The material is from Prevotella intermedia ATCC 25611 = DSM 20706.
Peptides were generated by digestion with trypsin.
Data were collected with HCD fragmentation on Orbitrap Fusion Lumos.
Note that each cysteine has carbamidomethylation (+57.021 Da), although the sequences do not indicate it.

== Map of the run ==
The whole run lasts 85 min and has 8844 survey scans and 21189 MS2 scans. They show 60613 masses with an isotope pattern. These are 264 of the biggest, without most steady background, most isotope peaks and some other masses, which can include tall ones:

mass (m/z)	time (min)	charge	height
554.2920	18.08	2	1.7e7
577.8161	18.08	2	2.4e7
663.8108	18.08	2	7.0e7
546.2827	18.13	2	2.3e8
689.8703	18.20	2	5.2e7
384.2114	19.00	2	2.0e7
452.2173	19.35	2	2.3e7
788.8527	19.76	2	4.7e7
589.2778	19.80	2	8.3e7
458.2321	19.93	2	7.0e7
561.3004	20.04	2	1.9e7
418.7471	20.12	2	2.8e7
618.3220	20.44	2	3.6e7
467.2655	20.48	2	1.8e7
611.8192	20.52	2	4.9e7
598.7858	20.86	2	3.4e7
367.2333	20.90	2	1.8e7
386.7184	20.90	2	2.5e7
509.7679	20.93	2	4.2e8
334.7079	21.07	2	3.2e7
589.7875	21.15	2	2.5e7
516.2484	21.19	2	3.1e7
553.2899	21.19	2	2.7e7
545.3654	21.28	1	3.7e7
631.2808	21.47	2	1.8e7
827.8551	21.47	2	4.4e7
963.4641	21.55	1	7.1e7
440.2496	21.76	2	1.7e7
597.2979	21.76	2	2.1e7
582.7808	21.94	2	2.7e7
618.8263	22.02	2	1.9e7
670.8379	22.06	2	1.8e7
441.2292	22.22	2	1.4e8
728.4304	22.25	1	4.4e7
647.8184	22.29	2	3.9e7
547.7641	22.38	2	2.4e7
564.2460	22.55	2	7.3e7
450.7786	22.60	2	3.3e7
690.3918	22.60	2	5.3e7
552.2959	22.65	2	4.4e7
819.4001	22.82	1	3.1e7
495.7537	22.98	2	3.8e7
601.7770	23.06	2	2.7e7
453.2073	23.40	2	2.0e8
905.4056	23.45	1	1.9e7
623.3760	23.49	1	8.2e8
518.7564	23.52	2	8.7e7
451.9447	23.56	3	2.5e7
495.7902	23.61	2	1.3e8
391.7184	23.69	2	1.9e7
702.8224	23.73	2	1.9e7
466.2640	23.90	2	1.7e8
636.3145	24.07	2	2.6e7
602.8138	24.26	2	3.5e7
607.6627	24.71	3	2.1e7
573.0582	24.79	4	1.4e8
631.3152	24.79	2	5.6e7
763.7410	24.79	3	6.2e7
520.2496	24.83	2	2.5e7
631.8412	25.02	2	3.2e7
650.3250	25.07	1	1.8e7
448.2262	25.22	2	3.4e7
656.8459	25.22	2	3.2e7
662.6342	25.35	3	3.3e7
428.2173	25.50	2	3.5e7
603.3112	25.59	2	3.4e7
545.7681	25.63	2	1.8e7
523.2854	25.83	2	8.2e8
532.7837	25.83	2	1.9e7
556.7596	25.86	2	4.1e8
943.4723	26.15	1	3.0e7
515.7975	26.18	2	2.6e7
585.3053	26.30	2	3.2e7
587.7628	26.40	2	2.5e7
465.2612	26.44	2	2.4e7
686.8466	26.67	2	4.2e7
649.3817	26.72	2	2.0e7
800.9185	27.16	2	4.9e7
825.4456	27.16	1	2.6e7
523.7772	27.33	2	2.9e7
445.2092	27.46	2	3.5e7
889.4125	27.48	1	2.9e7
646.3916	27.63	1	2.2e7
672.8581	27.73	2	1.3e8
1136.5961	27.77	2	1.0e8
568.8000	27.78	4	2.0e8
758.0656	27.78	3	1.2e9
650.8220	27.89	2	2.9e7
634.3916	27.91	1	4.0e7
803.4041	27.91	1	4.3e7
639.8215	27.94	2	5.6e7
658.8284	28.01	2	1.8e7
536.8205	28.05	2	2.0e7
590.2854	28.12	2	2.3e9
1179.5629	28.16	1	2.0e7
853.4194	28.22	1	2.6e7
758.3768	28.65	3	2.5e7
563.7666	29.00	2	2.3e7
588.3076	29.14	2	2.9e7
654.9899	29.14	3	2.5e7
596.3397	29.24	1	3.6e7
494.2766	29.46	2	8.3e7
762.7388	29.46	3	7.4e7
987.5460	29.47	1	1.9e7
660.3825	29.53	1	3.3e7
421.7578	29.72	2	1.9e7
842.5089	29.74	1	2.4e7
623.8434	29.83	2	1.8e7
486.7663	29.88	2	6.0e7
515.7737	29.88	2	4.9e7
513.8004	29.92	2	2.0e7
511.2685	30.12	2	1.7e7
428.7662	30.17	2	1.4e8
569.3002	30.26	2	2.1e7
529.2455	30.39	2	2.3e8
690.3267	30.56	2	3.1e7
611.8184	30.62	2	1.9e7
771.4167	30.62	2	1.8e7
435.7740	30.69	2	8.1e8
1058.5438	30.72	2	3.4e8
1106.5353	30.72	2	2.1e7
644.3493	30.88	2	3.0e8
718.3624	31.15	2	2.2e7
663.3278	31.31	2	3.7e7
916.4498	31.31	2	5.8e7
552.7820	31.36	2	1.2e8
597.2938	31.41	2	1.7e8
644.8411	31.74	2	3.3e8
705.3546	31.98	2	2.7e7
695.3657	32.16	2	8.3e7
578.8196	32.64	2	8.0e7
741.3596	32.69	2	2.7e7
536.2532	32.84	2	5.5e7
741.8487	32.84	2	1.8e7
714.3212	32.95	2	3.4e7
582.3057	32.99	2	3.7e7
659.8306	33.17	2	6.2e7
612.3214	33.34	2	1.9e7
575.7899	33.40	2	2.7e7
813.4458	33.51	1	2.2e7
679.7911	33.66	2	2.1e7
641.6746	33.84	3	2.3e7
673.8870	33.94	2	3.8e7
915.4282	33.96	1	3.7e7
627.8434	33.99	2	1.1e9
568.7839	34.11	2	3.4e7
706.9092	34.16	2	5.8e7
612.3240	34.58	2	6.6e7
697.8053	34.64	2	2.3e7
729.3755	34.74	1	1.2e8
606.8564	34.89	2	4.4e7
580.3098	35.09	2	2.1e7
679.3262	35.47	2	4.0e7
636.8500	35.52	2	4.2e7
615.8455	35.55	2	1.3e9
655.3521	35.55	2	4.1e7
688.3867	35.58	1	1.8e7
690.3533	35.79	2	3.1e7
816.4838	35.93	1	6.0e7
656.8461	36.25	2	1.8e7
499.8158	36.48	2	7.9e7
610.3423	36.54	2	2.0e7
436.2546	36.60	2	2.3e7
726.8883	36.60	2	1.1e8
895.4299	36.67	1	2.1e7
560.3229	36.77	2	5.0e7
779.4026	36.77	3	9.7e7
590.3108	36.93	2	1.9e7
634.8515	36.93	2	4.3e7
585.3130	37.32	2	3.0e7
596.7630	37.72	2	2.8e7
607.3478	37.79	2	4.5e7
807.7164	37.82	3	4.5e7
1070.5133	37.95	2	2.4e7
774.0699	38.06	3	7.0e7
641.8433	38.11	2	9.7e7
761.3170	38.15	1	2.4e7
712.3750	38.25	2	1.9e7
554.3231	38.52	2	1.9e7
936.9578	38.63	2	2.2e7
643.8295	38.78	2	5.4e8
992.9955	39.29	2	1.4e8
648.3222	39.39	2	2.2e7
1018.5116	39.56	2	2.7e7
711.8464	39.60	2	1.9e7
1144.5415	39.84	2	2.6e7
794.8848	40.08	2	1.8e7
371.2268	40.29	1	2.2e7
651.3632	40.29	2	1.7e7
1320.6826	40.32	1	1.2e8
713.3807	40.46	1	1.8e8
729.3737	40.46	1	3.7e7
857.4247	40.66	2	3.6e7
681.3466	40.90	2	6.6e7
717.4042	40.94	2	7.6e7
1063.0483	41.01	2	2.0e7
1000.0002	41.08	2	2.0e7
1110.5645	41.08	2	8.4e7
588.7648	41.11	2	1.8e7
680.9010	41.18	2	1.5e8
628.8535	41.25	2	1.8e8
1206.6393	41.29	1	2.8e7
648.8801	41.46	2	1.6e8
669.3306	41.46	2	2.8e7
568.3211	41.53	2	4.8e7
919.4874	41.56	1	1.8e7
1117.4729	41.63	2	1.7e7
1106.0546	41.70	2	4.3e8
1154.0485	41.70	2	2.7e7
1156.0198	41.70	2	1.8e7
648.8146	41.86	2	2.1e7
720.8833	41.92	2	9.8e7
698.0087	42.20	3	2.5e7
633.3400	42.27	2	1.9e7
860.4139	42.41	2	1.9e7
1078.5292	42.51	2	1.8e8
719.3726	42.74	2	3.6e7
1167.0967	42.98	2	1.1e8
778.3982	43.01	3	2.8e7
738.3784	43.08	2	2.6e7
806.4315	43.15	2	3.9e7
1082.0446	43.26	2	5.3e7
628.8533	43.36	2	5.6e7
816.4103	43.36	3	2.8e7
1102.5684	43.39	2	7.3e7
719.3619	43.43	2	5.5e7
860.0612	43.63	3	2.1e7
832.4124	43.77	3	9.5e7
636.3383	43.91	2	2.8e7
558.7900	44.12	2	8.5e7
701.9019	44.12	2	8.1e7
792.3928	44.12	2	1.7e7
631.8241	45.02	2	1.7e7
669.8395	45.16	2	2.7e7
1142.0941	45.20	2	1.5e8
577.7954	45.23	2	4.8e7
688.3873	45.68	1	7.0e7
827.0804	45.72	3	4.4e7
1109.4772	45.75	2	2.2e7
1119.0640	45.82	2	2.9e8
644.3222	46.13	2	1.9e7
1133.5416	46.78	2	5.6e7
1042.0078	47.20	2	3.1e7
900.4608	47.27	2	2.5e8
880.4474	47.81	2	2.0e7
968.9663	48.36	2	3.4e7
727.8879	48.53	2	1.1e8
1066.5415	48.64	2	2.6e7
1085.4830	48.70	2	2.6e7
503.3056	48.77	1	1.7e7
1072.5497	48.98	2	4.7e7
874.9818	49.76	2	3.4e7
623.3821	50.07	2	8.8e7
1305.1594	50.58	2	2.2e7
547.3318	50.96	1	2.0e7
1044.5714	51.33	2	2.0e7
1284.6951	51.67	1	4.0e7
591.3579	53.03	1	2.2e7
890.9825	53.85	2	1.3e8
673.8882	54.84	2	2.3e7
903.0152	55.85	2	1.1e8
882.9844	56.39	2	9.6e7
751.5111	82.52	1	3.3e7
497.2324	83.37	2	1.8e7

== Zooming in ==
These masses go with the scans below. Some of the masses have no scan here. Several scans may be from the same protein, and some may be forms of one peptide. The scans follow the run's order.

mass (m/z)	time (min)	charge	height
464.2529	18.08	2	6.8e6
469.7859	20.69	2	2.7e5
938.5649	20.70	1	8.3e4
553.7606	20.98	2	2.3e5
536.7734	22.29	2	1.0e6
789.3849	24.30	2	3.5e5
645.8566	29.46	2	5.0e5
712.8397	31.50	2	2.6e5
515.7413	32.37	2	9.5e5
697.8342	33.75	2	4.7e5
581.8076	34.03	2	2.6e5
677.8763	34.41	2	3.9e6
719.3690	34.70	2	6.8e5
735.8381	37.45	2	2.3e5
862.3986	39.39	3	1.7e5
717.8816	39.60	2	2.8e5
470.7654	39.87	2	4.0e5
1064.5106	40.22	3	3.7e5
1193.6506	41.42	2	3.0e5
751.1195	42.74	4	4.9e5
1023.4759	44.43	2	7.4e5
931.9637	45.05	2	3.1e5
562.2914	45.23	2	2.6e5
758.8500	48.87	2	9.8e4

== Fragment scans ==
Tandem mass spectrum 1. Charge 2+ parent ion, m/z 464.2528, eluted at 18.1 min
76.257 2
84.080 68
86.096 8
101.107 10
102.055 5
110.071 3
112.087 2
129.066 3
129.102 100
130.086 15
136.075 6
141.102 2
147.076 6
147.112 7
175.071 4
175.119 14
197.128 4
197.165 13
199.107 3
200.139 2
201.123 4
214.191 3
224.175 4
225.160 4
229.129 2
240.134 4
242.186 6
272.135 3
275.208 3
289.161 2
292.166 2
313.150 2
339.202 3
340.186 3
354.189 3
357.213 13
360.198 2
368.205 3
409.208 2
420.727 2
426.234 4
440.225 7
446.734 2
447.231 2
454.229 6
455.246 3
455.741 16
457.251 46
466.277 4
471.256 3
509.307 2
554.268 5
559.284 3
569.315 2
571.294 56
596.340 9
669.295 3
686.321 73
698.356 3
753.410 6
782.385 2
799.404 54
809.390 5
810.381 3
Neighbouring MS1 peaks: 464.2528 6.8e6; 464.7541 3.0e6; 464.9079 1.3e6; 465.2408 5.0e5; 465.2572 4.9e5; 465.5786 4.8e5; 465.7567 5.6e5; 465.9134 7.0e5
Match: KLDNPANR (confidence 99%)
Marked peaks: 84.080 imm K-NH3; 86.096 imm L/I; 101.107 a1; 112.087 imm R-NH3; 175.119 y1; 214.191 a2; 224.175 b2-H2O; 225.160 b2-NH3; 229.129 y4(2+); 242.186 b2; 272.135 y2-NH3; 289.161 y2; 339.202 b3-H2O; 340.186 b3-NH3; 357.213 b3; 360.198 y3; 440.225 y4-NH3; 454.229 b4-NH3; 455.246 precursor-H2O(2+); 455.741 precursor-NH3(2+); 457.251 y4; 471.256 b4; 554.268 y5-NH3; 571.294 y5; 669.295 y6-NH3; 686.321 y6; 782.385 y7-NH3; 799.404 y7

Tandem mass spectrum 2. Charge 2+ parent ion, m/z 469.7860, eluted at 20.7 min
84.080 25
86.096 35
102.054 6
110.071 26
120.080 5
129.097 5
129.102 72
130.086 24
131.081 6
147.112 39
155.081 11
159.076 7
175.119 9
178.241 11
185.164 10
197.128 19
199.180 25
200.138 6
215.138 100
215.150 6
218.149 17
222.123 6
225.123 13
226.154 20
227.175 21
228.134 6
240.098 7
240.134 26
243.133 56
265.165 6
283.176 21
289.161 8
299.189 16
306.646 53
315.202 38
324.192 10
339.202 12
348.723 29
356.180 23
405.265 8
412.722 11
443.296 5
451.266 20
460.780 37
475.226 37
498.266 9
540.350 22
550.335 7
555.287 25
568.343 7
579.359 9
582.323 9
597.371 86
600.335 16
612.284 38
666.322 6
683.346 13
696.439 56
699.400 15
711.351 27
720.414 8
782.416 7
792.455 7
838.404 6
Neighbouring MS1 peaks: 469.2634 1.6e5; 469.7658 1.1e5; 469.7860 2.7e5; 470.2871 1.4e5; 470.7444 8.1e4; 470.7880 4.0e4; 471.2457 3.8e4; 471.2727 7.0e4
Match: ELVGPKPAK (confidence 99%)
Marked peaks: 84.080 imm K-NH3; 86.096 imm L/I; 102.054 a1; 129.102 y1-H2O; 130.086 y1-NH3; 147.112 y1; 155.081 int. GP; 200.138 y2-H2O; 215.138 a2; 218.149 y2; 225.123 b2-H2O; 226.154 int. PK; 243.133 b2; 283.176 int. GPK; 299.189 y6(2+); 315.202 y3; 324.192 b3-H2O; 348.723 y7(2+); 405.265 y8(2+); 443.296 y4; 460.780 precursor-H2O(2+); 540.350 y5; 597.371 y6; 696.439 y7; 792.455 b8
Likely interfering peptide: ILVHGEGGR (2+), giving 175.119 y1; 227.175 b2; 289.161 y3; 475.226 y5; 612.284 y6; 711.351 y7

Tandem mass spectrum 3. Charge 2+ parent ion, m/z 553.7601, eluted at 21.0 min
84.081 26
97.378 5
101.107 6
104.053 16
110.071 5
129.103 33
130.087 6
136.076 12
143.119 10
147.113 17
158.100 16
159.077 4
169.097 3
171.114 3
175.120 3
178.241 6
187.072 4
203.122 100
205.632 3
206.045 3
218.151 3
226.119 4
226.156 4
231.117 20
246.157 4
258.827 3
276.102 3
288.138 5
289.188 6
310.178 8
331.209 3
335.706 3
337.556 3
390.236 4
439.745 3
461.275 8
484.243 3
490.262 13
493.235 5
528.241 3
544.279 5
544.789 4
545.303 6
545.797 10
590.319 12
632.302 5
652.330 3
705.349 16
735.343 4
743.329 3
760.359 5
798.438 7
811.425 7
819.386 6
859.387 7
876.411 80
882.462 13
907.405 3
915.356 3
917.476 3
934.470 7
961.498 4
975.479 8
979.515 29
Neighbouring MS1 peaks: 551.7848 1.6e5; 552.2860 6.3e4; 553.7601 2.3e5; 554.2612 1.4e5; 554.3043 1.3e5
Match: MVGNDEATAAK (confidence 99%)
Marked peaks: 84.081 imm K-NH3; 101.107 imm K; 104.053 imm M; 129.103 y1-H2O; 130.087 y1-NH3; 147.113 y1; 203.122 a2; 218.151 y2; 231.117 b2; 288.138 b3; 289.188 y3; 390.236 y4; 461.275 y5; 590.319 y6; 705.349 y7; 819.386 y8; 859.387 y9-NH3; 876.411 y9; 975.479 y10

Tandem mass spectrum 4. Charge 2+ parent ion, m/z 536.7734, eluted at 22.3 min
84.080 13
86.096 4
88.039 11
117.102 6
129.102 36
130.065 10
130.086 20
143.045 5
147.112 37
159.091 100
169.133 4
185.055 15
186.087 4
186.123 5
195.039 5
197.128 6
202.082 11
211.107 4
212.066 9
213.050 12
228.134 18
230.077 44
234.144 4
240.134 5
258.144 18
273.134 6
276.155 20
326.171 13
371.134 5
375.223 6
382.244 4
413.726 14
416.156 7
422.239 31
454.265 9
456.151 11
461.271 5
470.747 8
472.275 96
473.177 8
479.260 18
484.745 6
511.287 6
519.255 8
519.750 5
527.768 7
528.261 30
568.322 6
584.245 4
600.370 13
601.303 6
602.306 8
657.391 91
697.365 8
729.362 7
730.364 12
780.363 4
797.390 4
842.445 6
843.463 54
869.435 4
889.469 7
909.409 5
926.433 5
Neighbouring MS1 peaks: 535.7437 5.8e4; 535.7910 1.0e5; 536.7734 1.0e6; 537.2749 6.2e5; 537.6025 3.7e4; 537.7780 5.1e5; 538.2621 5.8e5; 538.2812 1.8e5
Match: DNWGKPVEK (confidence 99%)
Marked peaks: 84.080 imm K-NH3; 88.039 a1; 129.102 y1-H2O; 130.086 y1-NH3; 147.112 y1; 159.091 imm W; 169.133 int. PV-CO; 186.123 int. GK; 197.128 int. PV; 202.082 a2; 212.066 b2-H2O; 213.050 b2-NH3; 230.077 b2; 258.144 y2-H2O; 276.155 y2; 326.171 int. PVE; 375.223 y3; 382.244 int. GKPV; 413.726 y7-NH3(2+); 416.156 b3; 422.239 y7(2+); 454.265 y4-H2O; 456.151 b4-NH3; 470.747 y8-NH3(2+); 472.275 y4; 473.177 b4; 479.260 y8(2+); 527.768 precursor-H2O(2+); 528.261 precursor-NH3(2+); 584.245 b5-NH3; 600.370 y5; 657.391 y6; 780.363 b7-NH3; 797.390 b7; 843.463 y7; 909.409 b8-NH3; 926.433 b8

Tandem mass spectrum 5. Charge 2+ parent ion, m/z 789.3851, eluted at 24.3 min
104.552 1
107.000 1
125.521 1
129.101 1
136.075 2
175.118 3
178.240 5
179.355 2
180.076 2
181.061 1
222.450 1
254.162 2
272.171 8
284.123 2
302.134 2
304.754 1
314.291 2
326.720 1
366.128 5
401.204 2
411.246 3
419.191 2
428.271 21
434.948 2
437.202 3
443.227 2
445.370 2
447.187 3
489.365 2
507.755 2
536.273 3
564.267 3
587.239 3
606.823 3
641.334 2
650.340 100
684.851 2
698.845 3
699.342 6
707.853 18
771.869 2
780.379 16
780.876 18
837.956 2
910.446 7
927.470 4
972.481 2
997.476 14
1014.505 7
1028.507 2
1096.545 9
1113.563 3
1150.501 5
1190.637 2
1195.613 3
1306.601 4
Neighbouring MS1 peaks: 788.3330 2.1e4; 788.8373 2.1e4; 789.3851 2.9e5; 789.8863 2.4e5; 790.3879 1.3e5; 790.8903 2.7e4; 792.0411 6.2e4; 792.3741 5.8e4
Match: YN[Deamidated]SVVSGAQQDRPR (confidence 99%)
Marked peaks: 136.075 imm Y; 175.118 y1; 254.162 y2-H2O; 272.171 y2; 284.123 int. N[Deamidated]SV-H2O; 302.134 int. N[Deamidated]SV; 366.128 b3; 401.204 int. N[Deamidated]SVV; 411.246 y3-NH3; 428.271 y3; 447.187 b4-H2O; 507.755 y9(2+); 536.273 a5; 564.267 b5; 606.823 y11(2+); 641.334 y12-H2O(2+); 650.340 y12(2+); 698.845 y13-H2O(2+); 699.342 y13-NH3(2+); 707.853 y13(2+); 780.379 precursor-H2O(2+); 780.876 precursor-NH3(2+); 910.446 y8-NH3; 927.470 y8; 997.476 y9-NH3; 1014.505 y9; 1096.545 y10-NH3; 1113.563 y10; 1150.501 b11; 1195.613 y11-NH3; 1306.601 b12

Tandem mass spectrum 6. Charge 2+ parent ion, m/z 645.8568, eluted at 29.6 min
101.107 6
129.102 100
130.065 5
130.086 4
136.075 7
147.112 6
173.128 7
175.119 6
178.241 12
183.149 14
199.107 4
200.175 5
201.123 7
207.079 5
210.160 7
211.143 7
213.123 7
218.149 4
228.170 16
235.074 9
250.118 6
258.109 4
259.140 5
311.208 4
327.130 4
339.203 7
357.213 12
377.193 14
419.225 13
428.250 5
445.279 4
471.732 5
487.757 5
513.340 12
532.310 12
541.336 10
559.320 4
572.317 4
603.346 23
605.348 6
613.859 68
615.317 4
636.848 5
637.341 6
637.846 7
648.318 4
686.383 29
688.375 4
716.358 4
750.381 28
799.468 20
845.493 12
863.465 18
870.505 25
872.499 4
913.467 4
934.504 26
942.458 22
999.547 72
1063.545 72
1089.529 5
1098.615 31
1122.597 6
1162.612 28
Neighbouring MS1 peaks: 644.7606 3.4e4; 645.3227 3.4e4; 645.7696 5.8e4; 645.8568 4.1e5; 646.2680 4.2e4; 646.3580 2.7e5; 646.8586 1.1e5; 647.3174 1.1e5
Match: KVEAIM[Oxidation]AIE[Methyl]TR (confidence 90%)
Marked peaks: 101.107 a1; 175.119 y1; 200.175 a2; 210.160 b2-H2O; 211.143 b2-NH3; 228.170 b2; 259.140 y2-NH3; 339.203 b3-H2O; 357.213 b3; 419.225 y3; 428.250 b4; 513.340 a5; 532.310 y4; 541.336 b5; 603.346 y5; 613.859 precursor-CH4SO(2+); 636.848 precursor-H2O(2+); 637.341 precursor-NH3(2+); 637.846 precursor-NH3(2+) M+1; 686.383 y6-CH4SO; 688.375 b6; 750.381 y6; 799.468 y7-CH4SO; 863.465 y7; 870.505 y8-CH4SO; 872.499 b8; 934.504 y8; 999.547 y9-CH4SO; 1063.545 y9; 1098.615 y10-CH4SO; 1162.612 y10

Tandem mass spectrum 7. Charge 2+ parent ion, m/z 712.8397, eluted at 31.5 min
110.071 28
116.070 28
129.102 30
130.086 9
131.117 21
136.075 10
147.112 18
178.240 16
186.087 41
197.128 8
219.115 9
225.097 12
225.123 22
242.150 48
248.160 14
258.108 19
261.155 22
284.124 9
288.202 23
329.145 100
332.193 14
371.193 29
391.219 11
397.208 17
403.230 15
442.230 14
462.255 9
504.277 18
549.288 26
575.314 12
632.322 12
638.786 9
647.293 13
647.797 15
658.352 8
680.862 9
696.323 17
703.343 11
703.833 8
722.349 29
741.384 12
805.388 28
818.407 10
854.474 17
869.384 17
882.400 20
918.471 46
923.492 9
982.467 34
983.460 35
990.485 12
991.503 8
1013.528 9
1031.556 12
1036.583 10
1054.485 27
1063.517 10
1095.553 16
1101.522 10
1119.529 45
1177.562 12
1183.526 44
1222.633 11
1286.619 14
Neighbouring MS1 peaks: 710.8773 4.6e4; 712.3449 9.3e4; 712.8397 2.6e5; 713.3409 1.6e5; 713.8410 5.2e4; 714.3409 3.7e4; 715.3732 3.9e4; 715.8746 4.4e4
Match: IQEATWMSTETK (confidence 99%)
Marked peaks: 129.102 y1-H2O; 130.086 y1-NH3; 147.112 y1; 225.123 b2-NH3; 242.150 b2; 248.160 y2; 329.145 int. QEA; 371.193 b3; 442.230 b4; 647.293 y11-H2O(2+); 647.797 y11-H2O(2+) M+1; 696.323 y6; 703.833 precursor-H2O(2+); 882.400 y7; 1054.485 y9; 1183.526 y10

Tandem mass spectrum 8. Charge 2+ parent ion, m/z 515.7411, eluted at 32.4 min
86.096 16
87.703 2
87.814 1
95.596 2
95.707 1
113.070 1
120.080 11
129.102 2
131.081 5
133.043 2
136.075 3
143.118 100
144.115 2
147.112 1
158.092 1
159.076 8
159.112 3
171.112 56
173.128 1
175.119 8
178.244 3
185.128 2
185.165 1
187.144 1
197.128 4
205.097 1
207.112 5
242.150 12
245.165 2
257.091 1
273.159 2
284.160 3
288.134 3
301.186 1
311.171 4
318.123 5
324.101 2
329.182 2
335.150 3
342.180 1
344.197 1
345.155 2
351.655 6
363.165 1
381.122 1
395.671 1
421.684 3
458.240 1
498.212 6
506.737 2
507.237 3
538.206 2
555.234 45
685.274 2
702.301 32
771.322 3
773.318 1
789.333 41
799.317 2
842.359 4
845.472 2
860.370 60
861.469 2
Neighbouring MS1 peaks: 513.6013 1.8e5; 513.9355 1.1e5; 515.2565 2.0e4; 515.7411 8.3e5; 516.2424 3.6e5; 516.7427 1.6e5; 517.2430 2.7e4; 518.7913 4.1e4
Match: GIASFGYCR (confidence 99%)
Marked peaks: 86.096 imm L/I; 120.080 imm F; 131.081 int. AS-CO; 133.043 imm C(cam); 136.075 imm Y; 143.118 a2; 158.092 y1-NH3; 159.076 int. AS; 171.112 b2; 175.119 y1; 185.128 int. IA; 205.097 int. FG; 242.150 b3; 301.186 a4; 311.171 b4-H2O; 318.123 y2-NH3; 324.101 int. YC; 329.182 b4; 335.150 y2; 351.655 y5(2+); 363.165 int. ASFG; 381.122 int. GYC; 421.684 y7-H2O(2+); 458.240 b5-H2O; 498.212 y3; 506.737 precursor-H2O(2+); 538.206 y4-NH3; 555.234 y4; 685.274 y5-NH3; 702.301 y5; 771.322 y6-H2O; 789.333 y6; 842.359 y7-H2O; 860.370 y7

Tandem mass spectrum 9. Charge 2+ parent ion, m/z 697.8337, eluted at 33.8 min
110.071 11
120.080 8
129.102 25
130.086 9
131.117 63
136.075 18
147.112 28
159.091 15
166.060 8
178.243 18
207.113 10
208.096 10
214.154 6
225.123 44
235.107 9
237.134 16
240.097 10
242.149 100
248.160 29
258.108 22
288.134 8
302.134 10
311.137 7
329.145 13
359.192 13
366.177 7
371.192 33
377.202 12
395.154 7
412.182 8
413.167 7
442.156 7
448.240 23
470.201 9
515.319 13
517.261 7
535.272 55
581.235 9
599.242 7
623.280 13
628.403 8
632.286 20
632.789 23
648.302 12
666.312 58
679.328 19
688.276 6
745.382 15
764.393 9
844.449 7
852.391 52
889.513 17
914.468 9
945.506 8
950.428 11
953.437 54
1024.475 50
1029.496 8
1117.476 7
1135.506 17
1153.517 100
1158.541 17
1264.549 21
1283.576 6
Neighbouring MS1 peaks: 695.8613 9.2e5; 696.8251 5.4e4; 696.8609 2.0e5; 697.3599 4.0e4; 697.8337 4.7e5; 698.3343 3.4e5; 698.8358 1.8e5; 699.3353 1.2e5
Match: IQEATWMSAETK (confidence 99%)
Marked peaks: 129.102 y1-H2O; 130.086 y1-NH3; 147.112 y1; 159.091 imm W; 214.154 a2; 225.123 b2-NH3; 240.097 int. QE-H2O; 242.149 b2; 248.160 y2; 258.108 int. QE; 288.134 int. TW; 302.134 int. EAT; 311.137 int. QEA-H2O; 329.145 int. QEA; 359.192 y3-H2O; 371.192 b3; 377.202 y3; 448.240 y4; 517.261 y5-H2O; 535.272 y5; 632.286 y11-H2O(2+); 632.789 y11-H2O(2+) M+1; 648.302 y6-H2O; 666.312 y6; 852.391 y7; 953.437 y8; 1024.475 y9; 1135.506 y10-H2O; 1153.517 y10; 1264.549 y11-NH3

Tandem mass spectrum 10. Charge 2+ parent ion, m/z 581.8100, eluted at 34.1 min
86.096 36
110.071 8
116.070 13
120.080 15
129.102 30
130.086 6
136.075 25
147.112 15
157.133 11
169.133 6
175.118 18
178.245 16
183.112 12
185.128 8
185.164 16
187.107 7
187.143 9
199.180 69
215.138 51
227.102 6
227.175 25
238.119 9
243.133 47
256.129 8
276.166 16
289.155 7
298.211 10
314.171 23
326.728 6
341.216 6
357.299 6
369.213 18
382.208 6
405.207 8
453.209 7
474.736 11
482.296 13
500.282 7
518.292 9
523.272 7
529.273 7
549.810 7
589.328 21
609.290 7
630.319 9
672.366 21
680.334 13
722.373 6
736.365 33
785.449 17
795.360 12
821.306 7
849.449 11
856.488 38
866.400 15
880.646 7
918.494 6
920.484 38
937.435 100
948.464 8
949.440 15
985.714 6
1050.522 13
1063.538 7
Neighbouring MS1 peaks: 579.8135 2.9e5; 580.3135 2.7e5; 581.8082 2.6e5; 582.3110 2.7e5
Match: VE[Methyl]AIM[Oxidation]AIETR (confidence 90%)
Marked peaks: 86.096 imm L/I; 175.118 y1; 215.138 a2; 243.133 b2; 276.166 y2; 314.171 b3; 405.207 y3; 500.282 y4-H2O; 518.292 y4; 523.272 y9-H2O(2+); 549.810 precursor-CH4SO(2+); 589.328 y5; 672.366 y6-CH4SO; 736.365 y6; 785.449 y7-CH4SO; 849.449 y7; 856.488 y8-CH4SO; 920.484 y8; 1063.538 y9

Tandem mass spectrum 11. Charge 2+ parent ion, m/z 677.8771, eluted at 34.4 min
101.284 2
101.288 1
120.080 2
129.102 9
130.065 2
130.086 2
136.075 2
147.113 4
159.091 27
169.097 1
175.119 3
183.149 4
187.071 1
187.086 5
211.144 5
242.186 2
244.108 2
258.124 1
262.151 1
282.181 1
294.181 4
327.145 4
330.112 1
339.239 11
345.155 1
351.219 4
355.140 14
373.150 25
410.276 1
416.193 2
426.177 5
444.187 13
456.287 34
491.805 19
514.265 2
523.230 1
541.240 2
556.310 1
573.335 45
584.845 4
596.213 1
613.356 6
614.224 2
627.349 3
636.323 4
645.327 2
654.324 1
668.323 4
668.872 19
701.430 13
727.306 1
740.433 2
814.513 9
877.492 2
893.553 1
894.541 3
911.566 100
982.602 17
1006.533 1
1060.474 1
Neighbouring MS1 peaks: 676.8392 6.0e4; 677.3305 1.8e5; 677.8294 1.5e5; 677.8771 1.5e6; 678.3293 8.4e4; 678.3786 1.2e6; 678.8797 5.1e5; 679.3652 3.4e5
Match: EGWAPLKP[Oxidation]TLAR (confidence 55%)
Marked peaks: 159.091 imm W; 169.097 int. AP; 175.119 y1; 183.149 int. PL-CO; 187.071 b2; 211.144 int. PL; 242.186 int. LK; 244.108 int. GW; 258.124 int. WA; 282.181 int. APL; 339.239 int. PLK; 345.155 a3; 351.219 y6(2+); 355.140 b3-H2O; 373.150 b3; 410.276 int. APLK; 416.193 a4; 426.177 b4-H2O; 444.187 b4; 456.287 y8(2+); 491.805 y9(2+); 523.230 b5-H2O; 541.240 b5; 556.310 y5-NH3; 573.335 y5; 584.845 y10(2+); 613.356 y11(2+); 654.324 b6; 668.872 precursor-H2O(2+); 701.430 y6; 814.513 y7; 893.553 y8-H2O; 894.541 y8-NH3; 911.566 y8; 982.602 y9

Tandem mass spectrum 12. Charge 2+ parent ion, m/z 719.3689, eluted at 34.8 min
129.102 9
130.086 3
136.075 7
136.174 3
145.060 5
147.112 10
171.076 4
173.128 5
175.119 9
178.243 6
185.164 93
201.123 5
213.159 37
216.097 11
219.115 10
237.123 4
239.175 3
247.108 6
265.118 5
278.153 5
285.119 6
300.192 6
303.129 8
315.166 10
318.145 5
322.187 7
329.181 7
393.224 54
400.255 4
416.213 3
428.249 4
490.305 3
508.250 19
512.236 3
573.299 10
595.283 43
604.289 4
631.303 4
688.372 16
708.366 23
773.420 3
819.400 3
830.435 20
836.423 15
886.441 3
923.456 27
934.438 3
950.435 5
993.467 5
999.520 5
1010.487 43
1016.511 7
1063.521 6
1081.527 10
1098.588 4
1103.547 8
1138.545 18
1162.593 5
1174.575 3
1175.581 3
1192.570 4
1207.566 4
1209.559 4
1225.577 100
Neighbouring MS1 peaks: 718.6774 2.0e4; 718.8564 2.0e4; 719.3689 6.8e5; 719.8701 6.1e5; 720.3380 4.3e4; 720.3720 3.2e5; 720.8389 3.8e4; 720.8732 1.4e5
Match: VISGASSQLSDAFR (confidence 99%)
Marked peaks: 145.060 int. SG; 173.128 int. IS-CO; 175.119 y1; 185.164 a2; 201.123 int. IS; 213.159 b2; 216.097 int. SQ; 285.119 int. SSQ-H2O; 300.192 b3; 303.129 int. SSQ; 322.187 y2; 329.181 int. SQL; 393.224 y3; 400.255 a5; 416.213 int. SSQL; 428.249 b5; 508.250 y4; 595.283 y5; 604.289 y12-H2O(2+); 708.366 y6; 819.400 y7-NH3; 836.423 y7; 923.456 y8; 993.467 y9-NH3; 1010.487 y9; 1063.521 y10-H2O; 1081.527 y10; 1138.545 y11; 1207.566 y12-H2O; 1225.577 y12
Likely interfering peptide: YTASWGTVPTAER (2+), giving 265.118 b2; 573.299 y5; 830.435 y8; 1016.511 y9; 1103.547 y10; 1174.575 y11

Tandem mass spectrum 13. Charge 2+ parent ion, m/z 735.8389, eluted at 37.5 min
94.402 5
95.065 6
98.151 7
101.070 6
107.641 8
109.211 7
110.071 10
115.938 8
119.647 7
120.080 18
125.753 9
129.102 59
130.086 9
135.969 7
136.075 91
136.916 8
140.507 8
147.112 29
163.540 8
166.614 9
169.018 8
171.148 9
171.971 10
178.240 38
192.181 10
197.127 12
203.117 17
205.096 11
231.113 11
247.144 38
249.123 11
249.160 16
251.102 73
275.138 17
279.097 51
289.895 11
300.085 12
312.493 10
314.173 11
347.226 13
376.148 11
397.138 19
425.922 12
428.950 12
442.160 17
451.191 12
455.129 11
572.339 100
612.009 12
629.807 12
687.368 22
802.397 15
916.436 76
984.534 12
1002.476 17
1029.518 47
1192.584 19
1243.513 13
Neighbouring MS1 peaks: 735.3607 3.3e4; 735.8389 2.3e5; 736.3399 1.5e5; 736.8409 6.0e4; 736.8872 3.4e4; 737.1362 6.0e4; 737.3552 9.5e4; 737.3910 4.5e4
Match: DYYLNDDPQTVK (confidence 99%)
Marked peaks: 101.070 imm Q; 129.102 y1-H2O; 130.086 y1-NH3; 136.075 imm Y; 147.112 y1; 251.102 a2; 279.097 b2; 347.226 y3; 442.160 b3; 572.339 y5; 687.368 y6; 802.397 y7; 916.436 y8; 1029.518 y9; 1192.584 y10

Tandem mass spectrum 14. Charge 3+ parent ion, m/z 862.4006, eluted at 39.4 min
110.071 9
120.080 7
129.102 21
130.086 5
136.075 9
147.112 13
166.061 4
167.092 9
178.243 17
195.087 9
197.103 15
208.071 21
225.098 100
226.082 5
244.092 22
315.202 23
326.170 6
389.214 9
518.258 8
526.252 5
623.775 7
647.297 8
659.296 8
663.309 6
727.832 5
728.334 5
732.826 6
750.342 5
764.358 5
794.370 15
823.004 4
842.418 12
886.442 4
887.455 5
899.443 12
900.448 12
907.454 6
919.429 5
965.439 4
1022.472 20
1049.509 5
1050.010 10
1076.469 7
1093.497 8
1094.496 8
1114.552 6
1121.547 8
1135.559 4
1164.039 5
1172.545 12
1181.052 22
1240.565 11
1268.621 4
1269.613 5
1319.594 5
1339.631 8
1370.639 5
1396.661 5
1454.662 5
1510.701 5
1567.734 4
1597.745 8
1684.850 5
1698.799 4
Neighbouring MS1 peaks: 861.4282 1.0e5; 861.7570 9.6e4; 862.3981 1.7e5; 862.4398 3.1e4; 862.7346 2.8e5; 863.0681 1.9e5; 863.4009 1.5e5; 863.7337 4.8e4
Match: SHPLDAEHTSNGAFVDLFEENQK (confidence 99%)
Marked peaks: 110.071 imm H; 120.080 imm F; 129.102 y1-H2O; 130.086 y1-NH3; 147.112 y1; 197.103 a2; 225.098 b2; 226.082 int. EN-H2O; 244.092 int. EN; 326.170 int. PLD; 389.214 y3; 518.258 y4; 526.252 int. PLDAE; 623.775 b12(2+); 647.297 y5; 659.296 b13(2+); 663.309 int. PLDAEH; 732.826 b14(2+); 750.342 b7; 794.370 y6; 907.454 y7; 1022.472 y8; 1121.547 y9; 1172.545 y21-NH3(2+); 1181.052 y21(2+); 1240.565 y22-H2O(2+); 1268.621 y10; 1339.631 y11; 1396.661 y12; 1510.701 y13; 1597.745 y14; 1698.799 y15

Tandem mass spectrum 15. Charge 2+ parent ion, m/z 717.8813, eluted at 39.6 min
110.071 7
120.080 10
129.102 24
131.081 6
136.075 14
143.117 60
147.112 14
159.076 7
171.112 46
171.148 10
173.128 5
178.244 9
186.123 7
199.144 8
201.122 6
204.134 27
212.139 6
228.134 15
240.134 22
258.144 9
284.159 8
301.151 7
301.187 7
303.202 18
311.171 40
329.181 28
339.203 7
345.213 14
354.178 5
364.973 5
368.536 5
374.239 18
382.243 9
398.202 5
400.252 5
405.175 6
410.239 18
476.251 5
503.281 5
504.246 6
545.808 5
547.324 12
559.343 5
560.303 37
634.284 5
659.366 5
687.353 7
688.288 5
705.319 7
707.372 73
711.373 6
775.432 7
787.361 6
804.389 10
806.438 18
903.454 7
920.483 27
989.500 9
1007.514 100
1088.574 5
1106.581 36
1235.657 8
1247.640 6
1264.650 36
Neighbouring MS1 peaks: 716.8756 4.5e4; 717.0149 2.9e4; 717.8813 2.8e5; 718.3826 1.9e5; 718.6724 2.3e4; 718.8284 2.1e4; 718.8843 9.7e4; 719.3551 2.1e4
Match: AVGTVSNVFGEAVGK (confidence 99%)
Marked peaks: 120.080 imm F; 129.102 y1-H2O; 131.081 int. GT-CO; 143.117 a2; 147.112 y1; 159.076 int. GT; 171.112 b2; 173.128 int. TV-CO; 186.123 y2-H2O; 201.122 int. TV; 204.134 y2; 228.134 b3; 240.134 int. VGT-H2O; 258.144 int. VGT; 301.151 int. VSN; 301.187 a4; 303.202 y3; 311.171 b4-H2O; 329.181 b4; 374.239 y4; 405.175 int. FGEA; 410.239 b5-H2O; 503.281 y5; 560.303 y6; 707.372 y7; 806.438 y8; 903.454 y9-NH3; 920.483 y9; 989.500 y10-H2O; 1007.514 y10; 1088.574 y11-H2O; 1106.581 y11; 1264.650 y13

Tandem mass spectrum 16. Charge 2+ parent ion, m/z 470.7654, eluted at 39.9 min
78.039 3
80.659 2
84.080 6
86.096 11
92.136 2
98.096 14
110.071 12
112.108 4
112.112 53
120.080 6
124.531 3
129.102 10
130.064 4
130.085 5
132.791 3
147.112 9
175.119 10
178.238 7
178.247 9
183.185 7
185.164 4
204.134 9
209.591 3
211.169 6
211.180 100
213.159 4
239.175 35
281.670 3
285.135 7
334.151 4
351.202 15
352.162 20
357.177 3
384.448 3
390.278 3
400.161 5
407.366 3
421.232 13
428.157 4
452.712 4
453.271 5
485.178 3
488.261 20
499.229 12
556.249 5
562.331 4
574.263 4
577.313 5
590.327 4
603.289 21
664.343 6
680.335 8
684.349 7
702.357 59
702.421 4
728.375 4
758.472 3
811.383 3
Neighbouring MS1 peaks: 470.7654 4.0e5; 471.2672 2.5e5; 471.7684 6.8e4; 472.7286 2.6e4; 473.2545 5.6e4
Match: [Delta:H(2)C(2)]-VLVDHFGK (confidence 50%)
Marked peaks: 84.080 imm K-NH3; 86.096 imm L/I; 98.096 a1; 110.071 imm H; 120.080 imm F; 129.102 y1-H2O; 130.085 y1-NH3; 147.112 y1; 185.164 int. LV-CO; 204.134 y2; 211.180 a2; 213.159 int. LV; 239.175 b2; 285.135 int. HF; 351.202 y3; 352.162 int. VDH; 400.161 int. DHF; 453.271 b4; 488.261 y4; 499.229 int. VDHF; 562.331 a5; 590.327 b5; 603.289 y5; 684.349 y6-H2O; 702.357 y6

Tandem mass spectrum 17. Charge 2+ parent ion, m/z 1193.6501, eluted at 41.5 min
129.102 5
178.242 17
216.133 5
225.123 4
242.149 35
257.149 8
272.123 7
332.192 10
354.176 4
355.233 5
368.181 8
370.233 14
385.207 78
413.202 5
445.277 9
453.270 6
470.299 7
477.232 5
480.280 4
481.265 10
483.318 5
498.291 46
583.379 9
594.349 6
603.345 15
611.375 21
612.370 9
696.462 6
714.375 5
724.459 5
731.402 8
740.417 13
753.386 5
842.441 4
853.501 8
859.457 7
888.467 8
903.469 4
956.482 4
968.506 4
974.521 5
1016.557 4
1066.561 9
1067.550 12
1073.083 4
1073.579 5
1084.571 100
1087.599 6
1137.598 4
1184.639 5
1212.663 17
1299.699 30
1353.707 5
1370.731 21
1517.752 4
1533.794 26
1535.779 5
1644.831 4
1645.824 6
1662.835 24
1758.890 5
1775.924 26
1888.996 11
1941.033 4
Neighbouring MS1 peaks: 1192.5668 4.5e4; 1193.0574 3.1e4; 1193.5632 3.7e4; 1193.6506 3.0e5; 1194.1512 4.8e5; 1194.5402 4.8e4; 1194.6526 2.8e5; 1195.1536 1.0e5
Match: IQE[Methyl]LILEYASKPQQQGTLGQK (confidence 90%)
Marked peaks: 129.102 y1-H2O; 216.133 int. SK; 225.123 b2-NH3; 242.149 b2; 257.149 int. E[Methyl]L; 272.123 int. QE[Methyl]; 332.192 y3; 354.176 int. PQQ; 368.181 b3-NH3; 370.233 int. E[Methyl]LI; 385.207 b3; 445.277 y4; 470.299 a4; 477.232 int. LEYA; 480.280 b4-H2O; 481.265 b4-NH3; 483.318 int. E[Methyl]LIL; 498.291 b4; 583.379 a5; 594.349 b5-NH3; 603.345 y6; 611.375 b5; 696.462 a6; 714.375 y7-NH3; 724.459 b6; 731.402 y7; 842.441 y8-NH3; 853.501 b7; 859.457 y8; 888.467 y16(2+); 1016.557 b8; 1066.561 y10-H2O; 1067.550 y10-NH3; 1073.083 y19(2+); 1073.579 y19(2+) M+1; 1084.571 y10; 1087.599 b9; 1184.639 precursor-H2O(2+); 1212.663 y11; 1299.699 y12; 1353.707 y13-NH3; 1370.731 y13; 1533.794 y14; 1644.831 y15-H2O; 1645.824 y15-NH3; 1662.835 y15; 1758.890 y16-NH3; 1775.924 y16; 1888.996 y17

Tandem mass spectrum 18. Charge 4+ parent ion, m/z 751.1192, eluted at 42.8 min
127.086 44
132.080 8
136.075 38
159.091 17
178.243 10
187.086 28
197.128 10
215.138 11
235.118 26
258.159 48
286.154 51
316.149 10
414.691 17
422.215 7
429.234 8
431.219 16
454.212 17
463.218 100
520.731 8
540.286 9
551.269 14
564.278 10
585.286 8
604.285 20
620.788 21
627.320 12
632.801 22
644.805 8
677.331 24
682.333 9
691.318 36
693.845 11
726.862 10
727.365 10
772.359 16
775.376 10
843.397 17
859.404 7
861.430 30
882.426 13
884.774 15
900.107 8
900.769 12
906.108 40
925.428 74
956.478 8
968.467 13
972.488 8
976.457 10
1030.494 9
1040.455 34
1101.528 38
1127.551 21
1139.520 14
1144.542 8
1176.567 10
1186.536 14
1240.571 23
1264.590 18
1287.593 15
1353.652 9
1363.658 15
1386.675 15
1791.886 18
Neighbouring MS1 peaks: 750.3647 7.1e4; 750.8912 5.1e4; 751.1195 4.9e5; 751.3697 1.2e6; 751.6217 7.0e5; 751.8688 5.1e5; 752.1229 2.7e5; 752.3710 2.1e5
Match: VWAGNARPEYLEYVITVDPHSPNM[Oxidation]AR (confidence 99%)
Marked peaks: 136.075 imm Y; 159.091 imm W; 197.128 int. IT-H2O; 215.138 int. IT; 235.118 int. PH; 258.159 a2; 286.154 b2; 316.149 int. TVD; 414.691 y7(2+); 429.234 int. ITVD; 431.219 y8-CH4SO(2+); 454.212 y8-H2O(2+); 463.218 y8(2+); 520.731 y9(2+); 540.286 y5-CH4SO; 604.285 y5; 620.788 y11(2+); 627.320 y6-CH4SO; 677.331 y12(2+); 691.318 y6; 693.845 b12(2+); 726.862 y13(2+); 727.365 y13(2+) M+1; 775.376 b13(2+); 861.430 y8-CH4SO; 882.426 y23(3+); 906.108 y24(3+); 925.428 y8; 976.457 y9-CH4SO; 1040.455 y9; 1139.520 y10; 1144.542 b10; 1176.567 y11-CH4SO; 1240.571 y11; 1353.652 y12; 1386.675 b12

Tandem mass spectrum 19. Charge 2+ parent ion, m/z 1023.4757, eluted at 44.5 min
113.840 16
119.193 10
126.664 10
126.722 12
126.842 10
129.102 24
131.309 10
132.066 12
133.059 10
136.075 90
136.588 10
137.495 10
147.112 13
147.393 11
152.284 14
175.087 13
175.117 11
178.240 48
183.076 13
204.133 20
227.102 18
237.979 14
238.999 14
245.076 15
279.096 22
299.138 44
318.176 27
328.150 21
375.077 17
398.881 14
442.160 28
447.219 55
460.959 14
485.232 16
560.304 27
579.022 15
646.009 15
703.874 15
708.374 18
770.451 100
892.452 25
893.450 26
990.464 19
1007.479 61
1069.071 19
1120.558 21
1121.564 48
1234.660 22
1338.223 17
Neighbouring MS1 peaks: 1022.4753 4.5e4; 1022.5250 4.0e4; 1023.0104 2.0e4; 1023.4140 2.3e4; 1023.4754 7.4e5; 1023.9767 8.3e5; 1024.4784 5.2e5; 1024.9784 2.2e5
Match: YYDEAGNLIN[Deamidated]GQFIENGK (confidence 95%)
Marked peaks: 129.102 y1-H2O; 136.075 imm Y; 147.112 y1; 204.133 y2; 299.138 a2; 318.176 y3; 442.160 b3; 447.219 y4; 560.304 y5; 892.452 y8; 893.450 y8 M+1; 1007.479 y9; 1120.558 y10

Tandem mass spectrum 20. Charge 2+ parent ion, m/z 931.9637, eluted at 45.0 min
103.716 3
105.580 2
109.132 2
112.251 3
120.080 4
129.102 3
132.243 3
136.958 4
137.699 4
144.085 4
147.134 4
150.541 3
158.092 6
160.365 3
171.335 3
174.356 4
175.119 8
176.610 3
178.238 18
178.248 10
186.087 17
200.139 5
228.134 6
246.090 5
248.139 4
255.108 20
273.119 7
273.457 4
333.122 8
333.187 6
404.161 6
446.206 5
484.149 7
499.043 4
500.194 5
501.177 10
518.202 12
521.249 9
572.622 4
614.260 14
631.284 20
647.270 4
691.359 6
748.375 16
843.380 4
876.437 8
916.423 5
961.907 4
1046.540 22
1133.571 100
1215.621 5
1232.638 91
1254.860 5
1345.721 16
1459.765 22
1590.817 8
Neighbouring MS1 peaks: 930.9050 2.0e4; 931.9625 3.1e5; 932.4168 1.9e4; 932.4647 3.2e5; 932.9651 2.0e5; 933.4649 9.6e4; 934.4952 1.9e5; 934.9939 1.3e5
Match: NASMNIVSIGQGGLGMGTR (confidence 99%)
Marked peaks: 158.092 a2; 175.119 y1; 186.087 b2; 200.139 int. NI-CO; 228.134 int. NI; 246.090 int. MN; 255.108 b3-H2O; 273.119 b3; 333.122 int. SMN; 333.187 y3; 404.161 b4; 446.206 int. SMNI; 500.194 b5-H2O; 501.177 b5-NH3; 518.202 b5; 521.249 y5; 614.260 b6-NH3; 631.284 b6; 691.359 y7; 748.375 y8; 876.437 y9; 916.423 y10-NH3; 1046.540 y11; 1133.571 y12; 1215.621 y13-NH3; 1232.638 y13; 1345.721 y14; 1459.765 y15; 1590.817 y16

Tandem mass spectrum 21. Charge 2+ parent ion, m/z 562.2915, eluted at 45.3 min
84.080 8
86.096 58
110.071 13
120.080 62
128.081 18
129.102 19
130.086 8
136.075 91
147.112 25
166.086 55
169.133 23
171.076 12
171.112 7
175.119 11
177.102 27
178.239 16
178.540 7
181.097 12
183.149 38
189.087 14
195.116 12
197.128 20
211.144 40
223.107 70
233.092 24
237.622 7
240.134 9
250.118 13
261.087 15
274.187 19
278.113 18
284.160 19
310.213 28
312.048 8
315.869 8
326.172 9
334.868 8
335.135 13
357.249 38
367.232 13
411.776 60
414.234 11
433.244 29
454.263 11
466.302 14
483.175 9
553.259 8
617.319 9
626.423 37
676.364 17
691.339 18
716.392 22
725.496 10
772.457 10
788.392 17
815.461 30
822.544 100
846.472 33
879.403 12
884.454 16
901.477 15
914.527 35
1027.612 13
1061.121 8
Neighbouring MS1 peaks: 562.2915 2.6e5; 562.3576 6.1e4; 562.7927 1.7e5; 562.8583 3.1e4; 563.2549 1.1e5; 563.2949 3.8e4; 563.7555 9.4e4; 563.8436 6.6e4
Match: YNGLKDPLGF (confidence 99%)
Marked peaks: 84.080 imm K-NH3; 86.096 imm L/I; 120.080 imm F; 136.075 imm Y; 166.086 y1; 223.107 y2; 250.118 a2; 261.087 b2-NH3; 278.113 b2; 326.172 int. DPL; 335.135 b3; 414.234 int. GLKD; 433.244 y4; 454.263 int. LKDP; 676.364 y6; 691.339 b6; 788.392 b7; 846.472 y8; 884.454 b8-NH3; 901.477 b8

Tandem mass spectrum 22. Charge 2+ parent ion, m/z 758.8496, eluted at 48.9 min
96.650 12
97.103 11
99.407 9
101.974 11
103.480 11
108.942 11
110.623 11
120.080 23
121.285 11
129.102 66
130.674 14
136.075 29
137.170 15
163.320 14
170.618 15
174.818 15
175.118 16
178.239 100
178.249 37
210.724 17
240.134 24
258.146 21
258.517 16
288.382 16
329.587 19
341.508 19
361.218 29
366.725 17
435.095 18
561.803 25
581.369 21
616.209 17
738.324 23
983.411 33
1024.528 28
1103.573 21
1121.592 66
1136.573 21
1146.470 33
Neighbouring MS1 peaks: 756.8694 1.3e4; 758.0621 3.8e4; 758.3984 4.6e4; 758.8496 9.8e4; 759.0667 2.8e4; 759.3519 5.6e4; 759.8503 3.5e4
Match: LGSLYNMMMDSVR (confidence 99%)
Marked peaks: 136.075 imm Y; 175.118 y1; 240.134 b3-H2O; 258.146 b3; 361.218 y3; 738.324 y6; 983.411 y8; 1146.470 y9

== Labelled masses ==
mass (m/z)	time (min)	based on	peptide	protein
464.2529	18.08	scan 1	KLDNPANR	Uncharacterized protein (A0A2D3LIQ0)
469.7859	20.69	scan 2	ELVGPKPAK	Uncharacterized protein (A0A2D3LIQ0)
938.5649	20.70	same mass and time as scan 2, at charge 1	ELVGPKPAK	Uncharacterized protein (A0A2D3LIQ0)
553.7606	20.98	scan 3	MVGNDEATAAK	Metalloendopeptidase PepO (A0A0S3UJX5)
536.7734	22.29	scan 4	DNWGKPVEK	Uncharacterized protein (A0A2D3LIQ0)
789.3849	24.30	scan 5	YN[Deamidated]SVVSGAQQDRPR	Metalloendopeptidase PepO (A0A0S3UJX5)
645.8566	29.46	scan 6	KVEAIM[Oxidation]AIE[Methyl]TR	Metalloendopeptidase PepO (A0A0S3UJX5)
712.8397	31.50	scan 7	IQEATWMSTETK	a variant or close relative of Metalloendopeptidase PepO (A0A0S3UJX5)
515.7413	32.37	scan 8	GIASFGYCR	Uncharacterized protein (A0A2D3LIQ0)
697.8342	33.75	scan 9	IQEATWMSAETK	Metalloendopeptidase PepO (A0A0S3UJX5)
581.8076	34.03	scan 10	VE[Methyl]AIM[Oxidation]AIETR	Metalloendopeptidase PepO (A0A0S3UJX5)
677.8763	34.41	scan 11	EGWAPLKP[Oxidation]TLAR (uncertain)	a variant or close relative of Metalloendopeptidase PepO (A0A0S3UJX5), if the peptide is right
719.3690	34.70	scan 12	VISGASSQLSDAFR	Metalloendopeptidase PepO (A0A0S3UJX5)
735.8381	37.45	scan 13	DYYLNDDPQTVK	Metalloendopeptidase PepO (A0A0S3UJX5)
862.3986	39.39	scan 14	SHPLDAEHTSNGAFVDLFEENQK	Metalloendopeptidase PepO (A0A0S3UJX5)
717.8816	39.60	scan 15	AVGTVSNVFGEAVGK	Metalloendopeptidase PepO (A0A0S3UJX5)
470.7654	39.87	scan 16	[Delta:H(2)C(2)]-VLVDHFGK (only a guess)	Metalloendopeptidase PepO (A0A0S3UJX5), if the peptide is right
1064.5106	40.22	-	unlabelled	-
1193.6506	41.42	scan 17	IQE[Methyl]LILEYASKPQQQGTLGQK	Metalloendopeptidase PepO (A0A0S3UJX5)
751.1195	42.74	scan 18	VWAGNARPEYLEYVITVDPHSPNM[Oxidation]AR	Metalloendopeptidase PepO (A0A0S3UJX5)
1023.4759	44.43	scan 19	YYDEAGNLIN[Deamidated]GQFIENGK	Uncharacterized protein (A0A2D3LIQ0)
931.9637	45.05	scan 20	NASMNIVSIGQGGLGMGTR	Metalloendopeptidase PepO (A0A0S3UJX5)
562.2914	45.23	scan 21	YNGLKDPLGF	Uncharacterized protein (A0A2D3LIQ0)
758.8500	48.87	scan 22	LGSLYNMMMDSVR	Metalloendopeptidase PepO (A0A0S3UJX5)

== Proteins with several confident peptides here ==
- Scans 1, 2, 4, 8, 19 and 21: 6 peptides of Uncharacterized protein (CTM46_02490, A0A2D3LIQ0). These scans cover residues 38-46, 122-139, 161-168, 192-201, 203-211 and 238-246 of its 342 residues.
- Scans 3, 5, 6, 7, 9, 10, 12, 13, 14, 15, 17, 18, 20 and 22: 14 peptides of Metalloendopeptidase PepO (CLI71_04170, A0A0S3UJX5) or of its close relatives. Scans 11 and 16 may belong here too.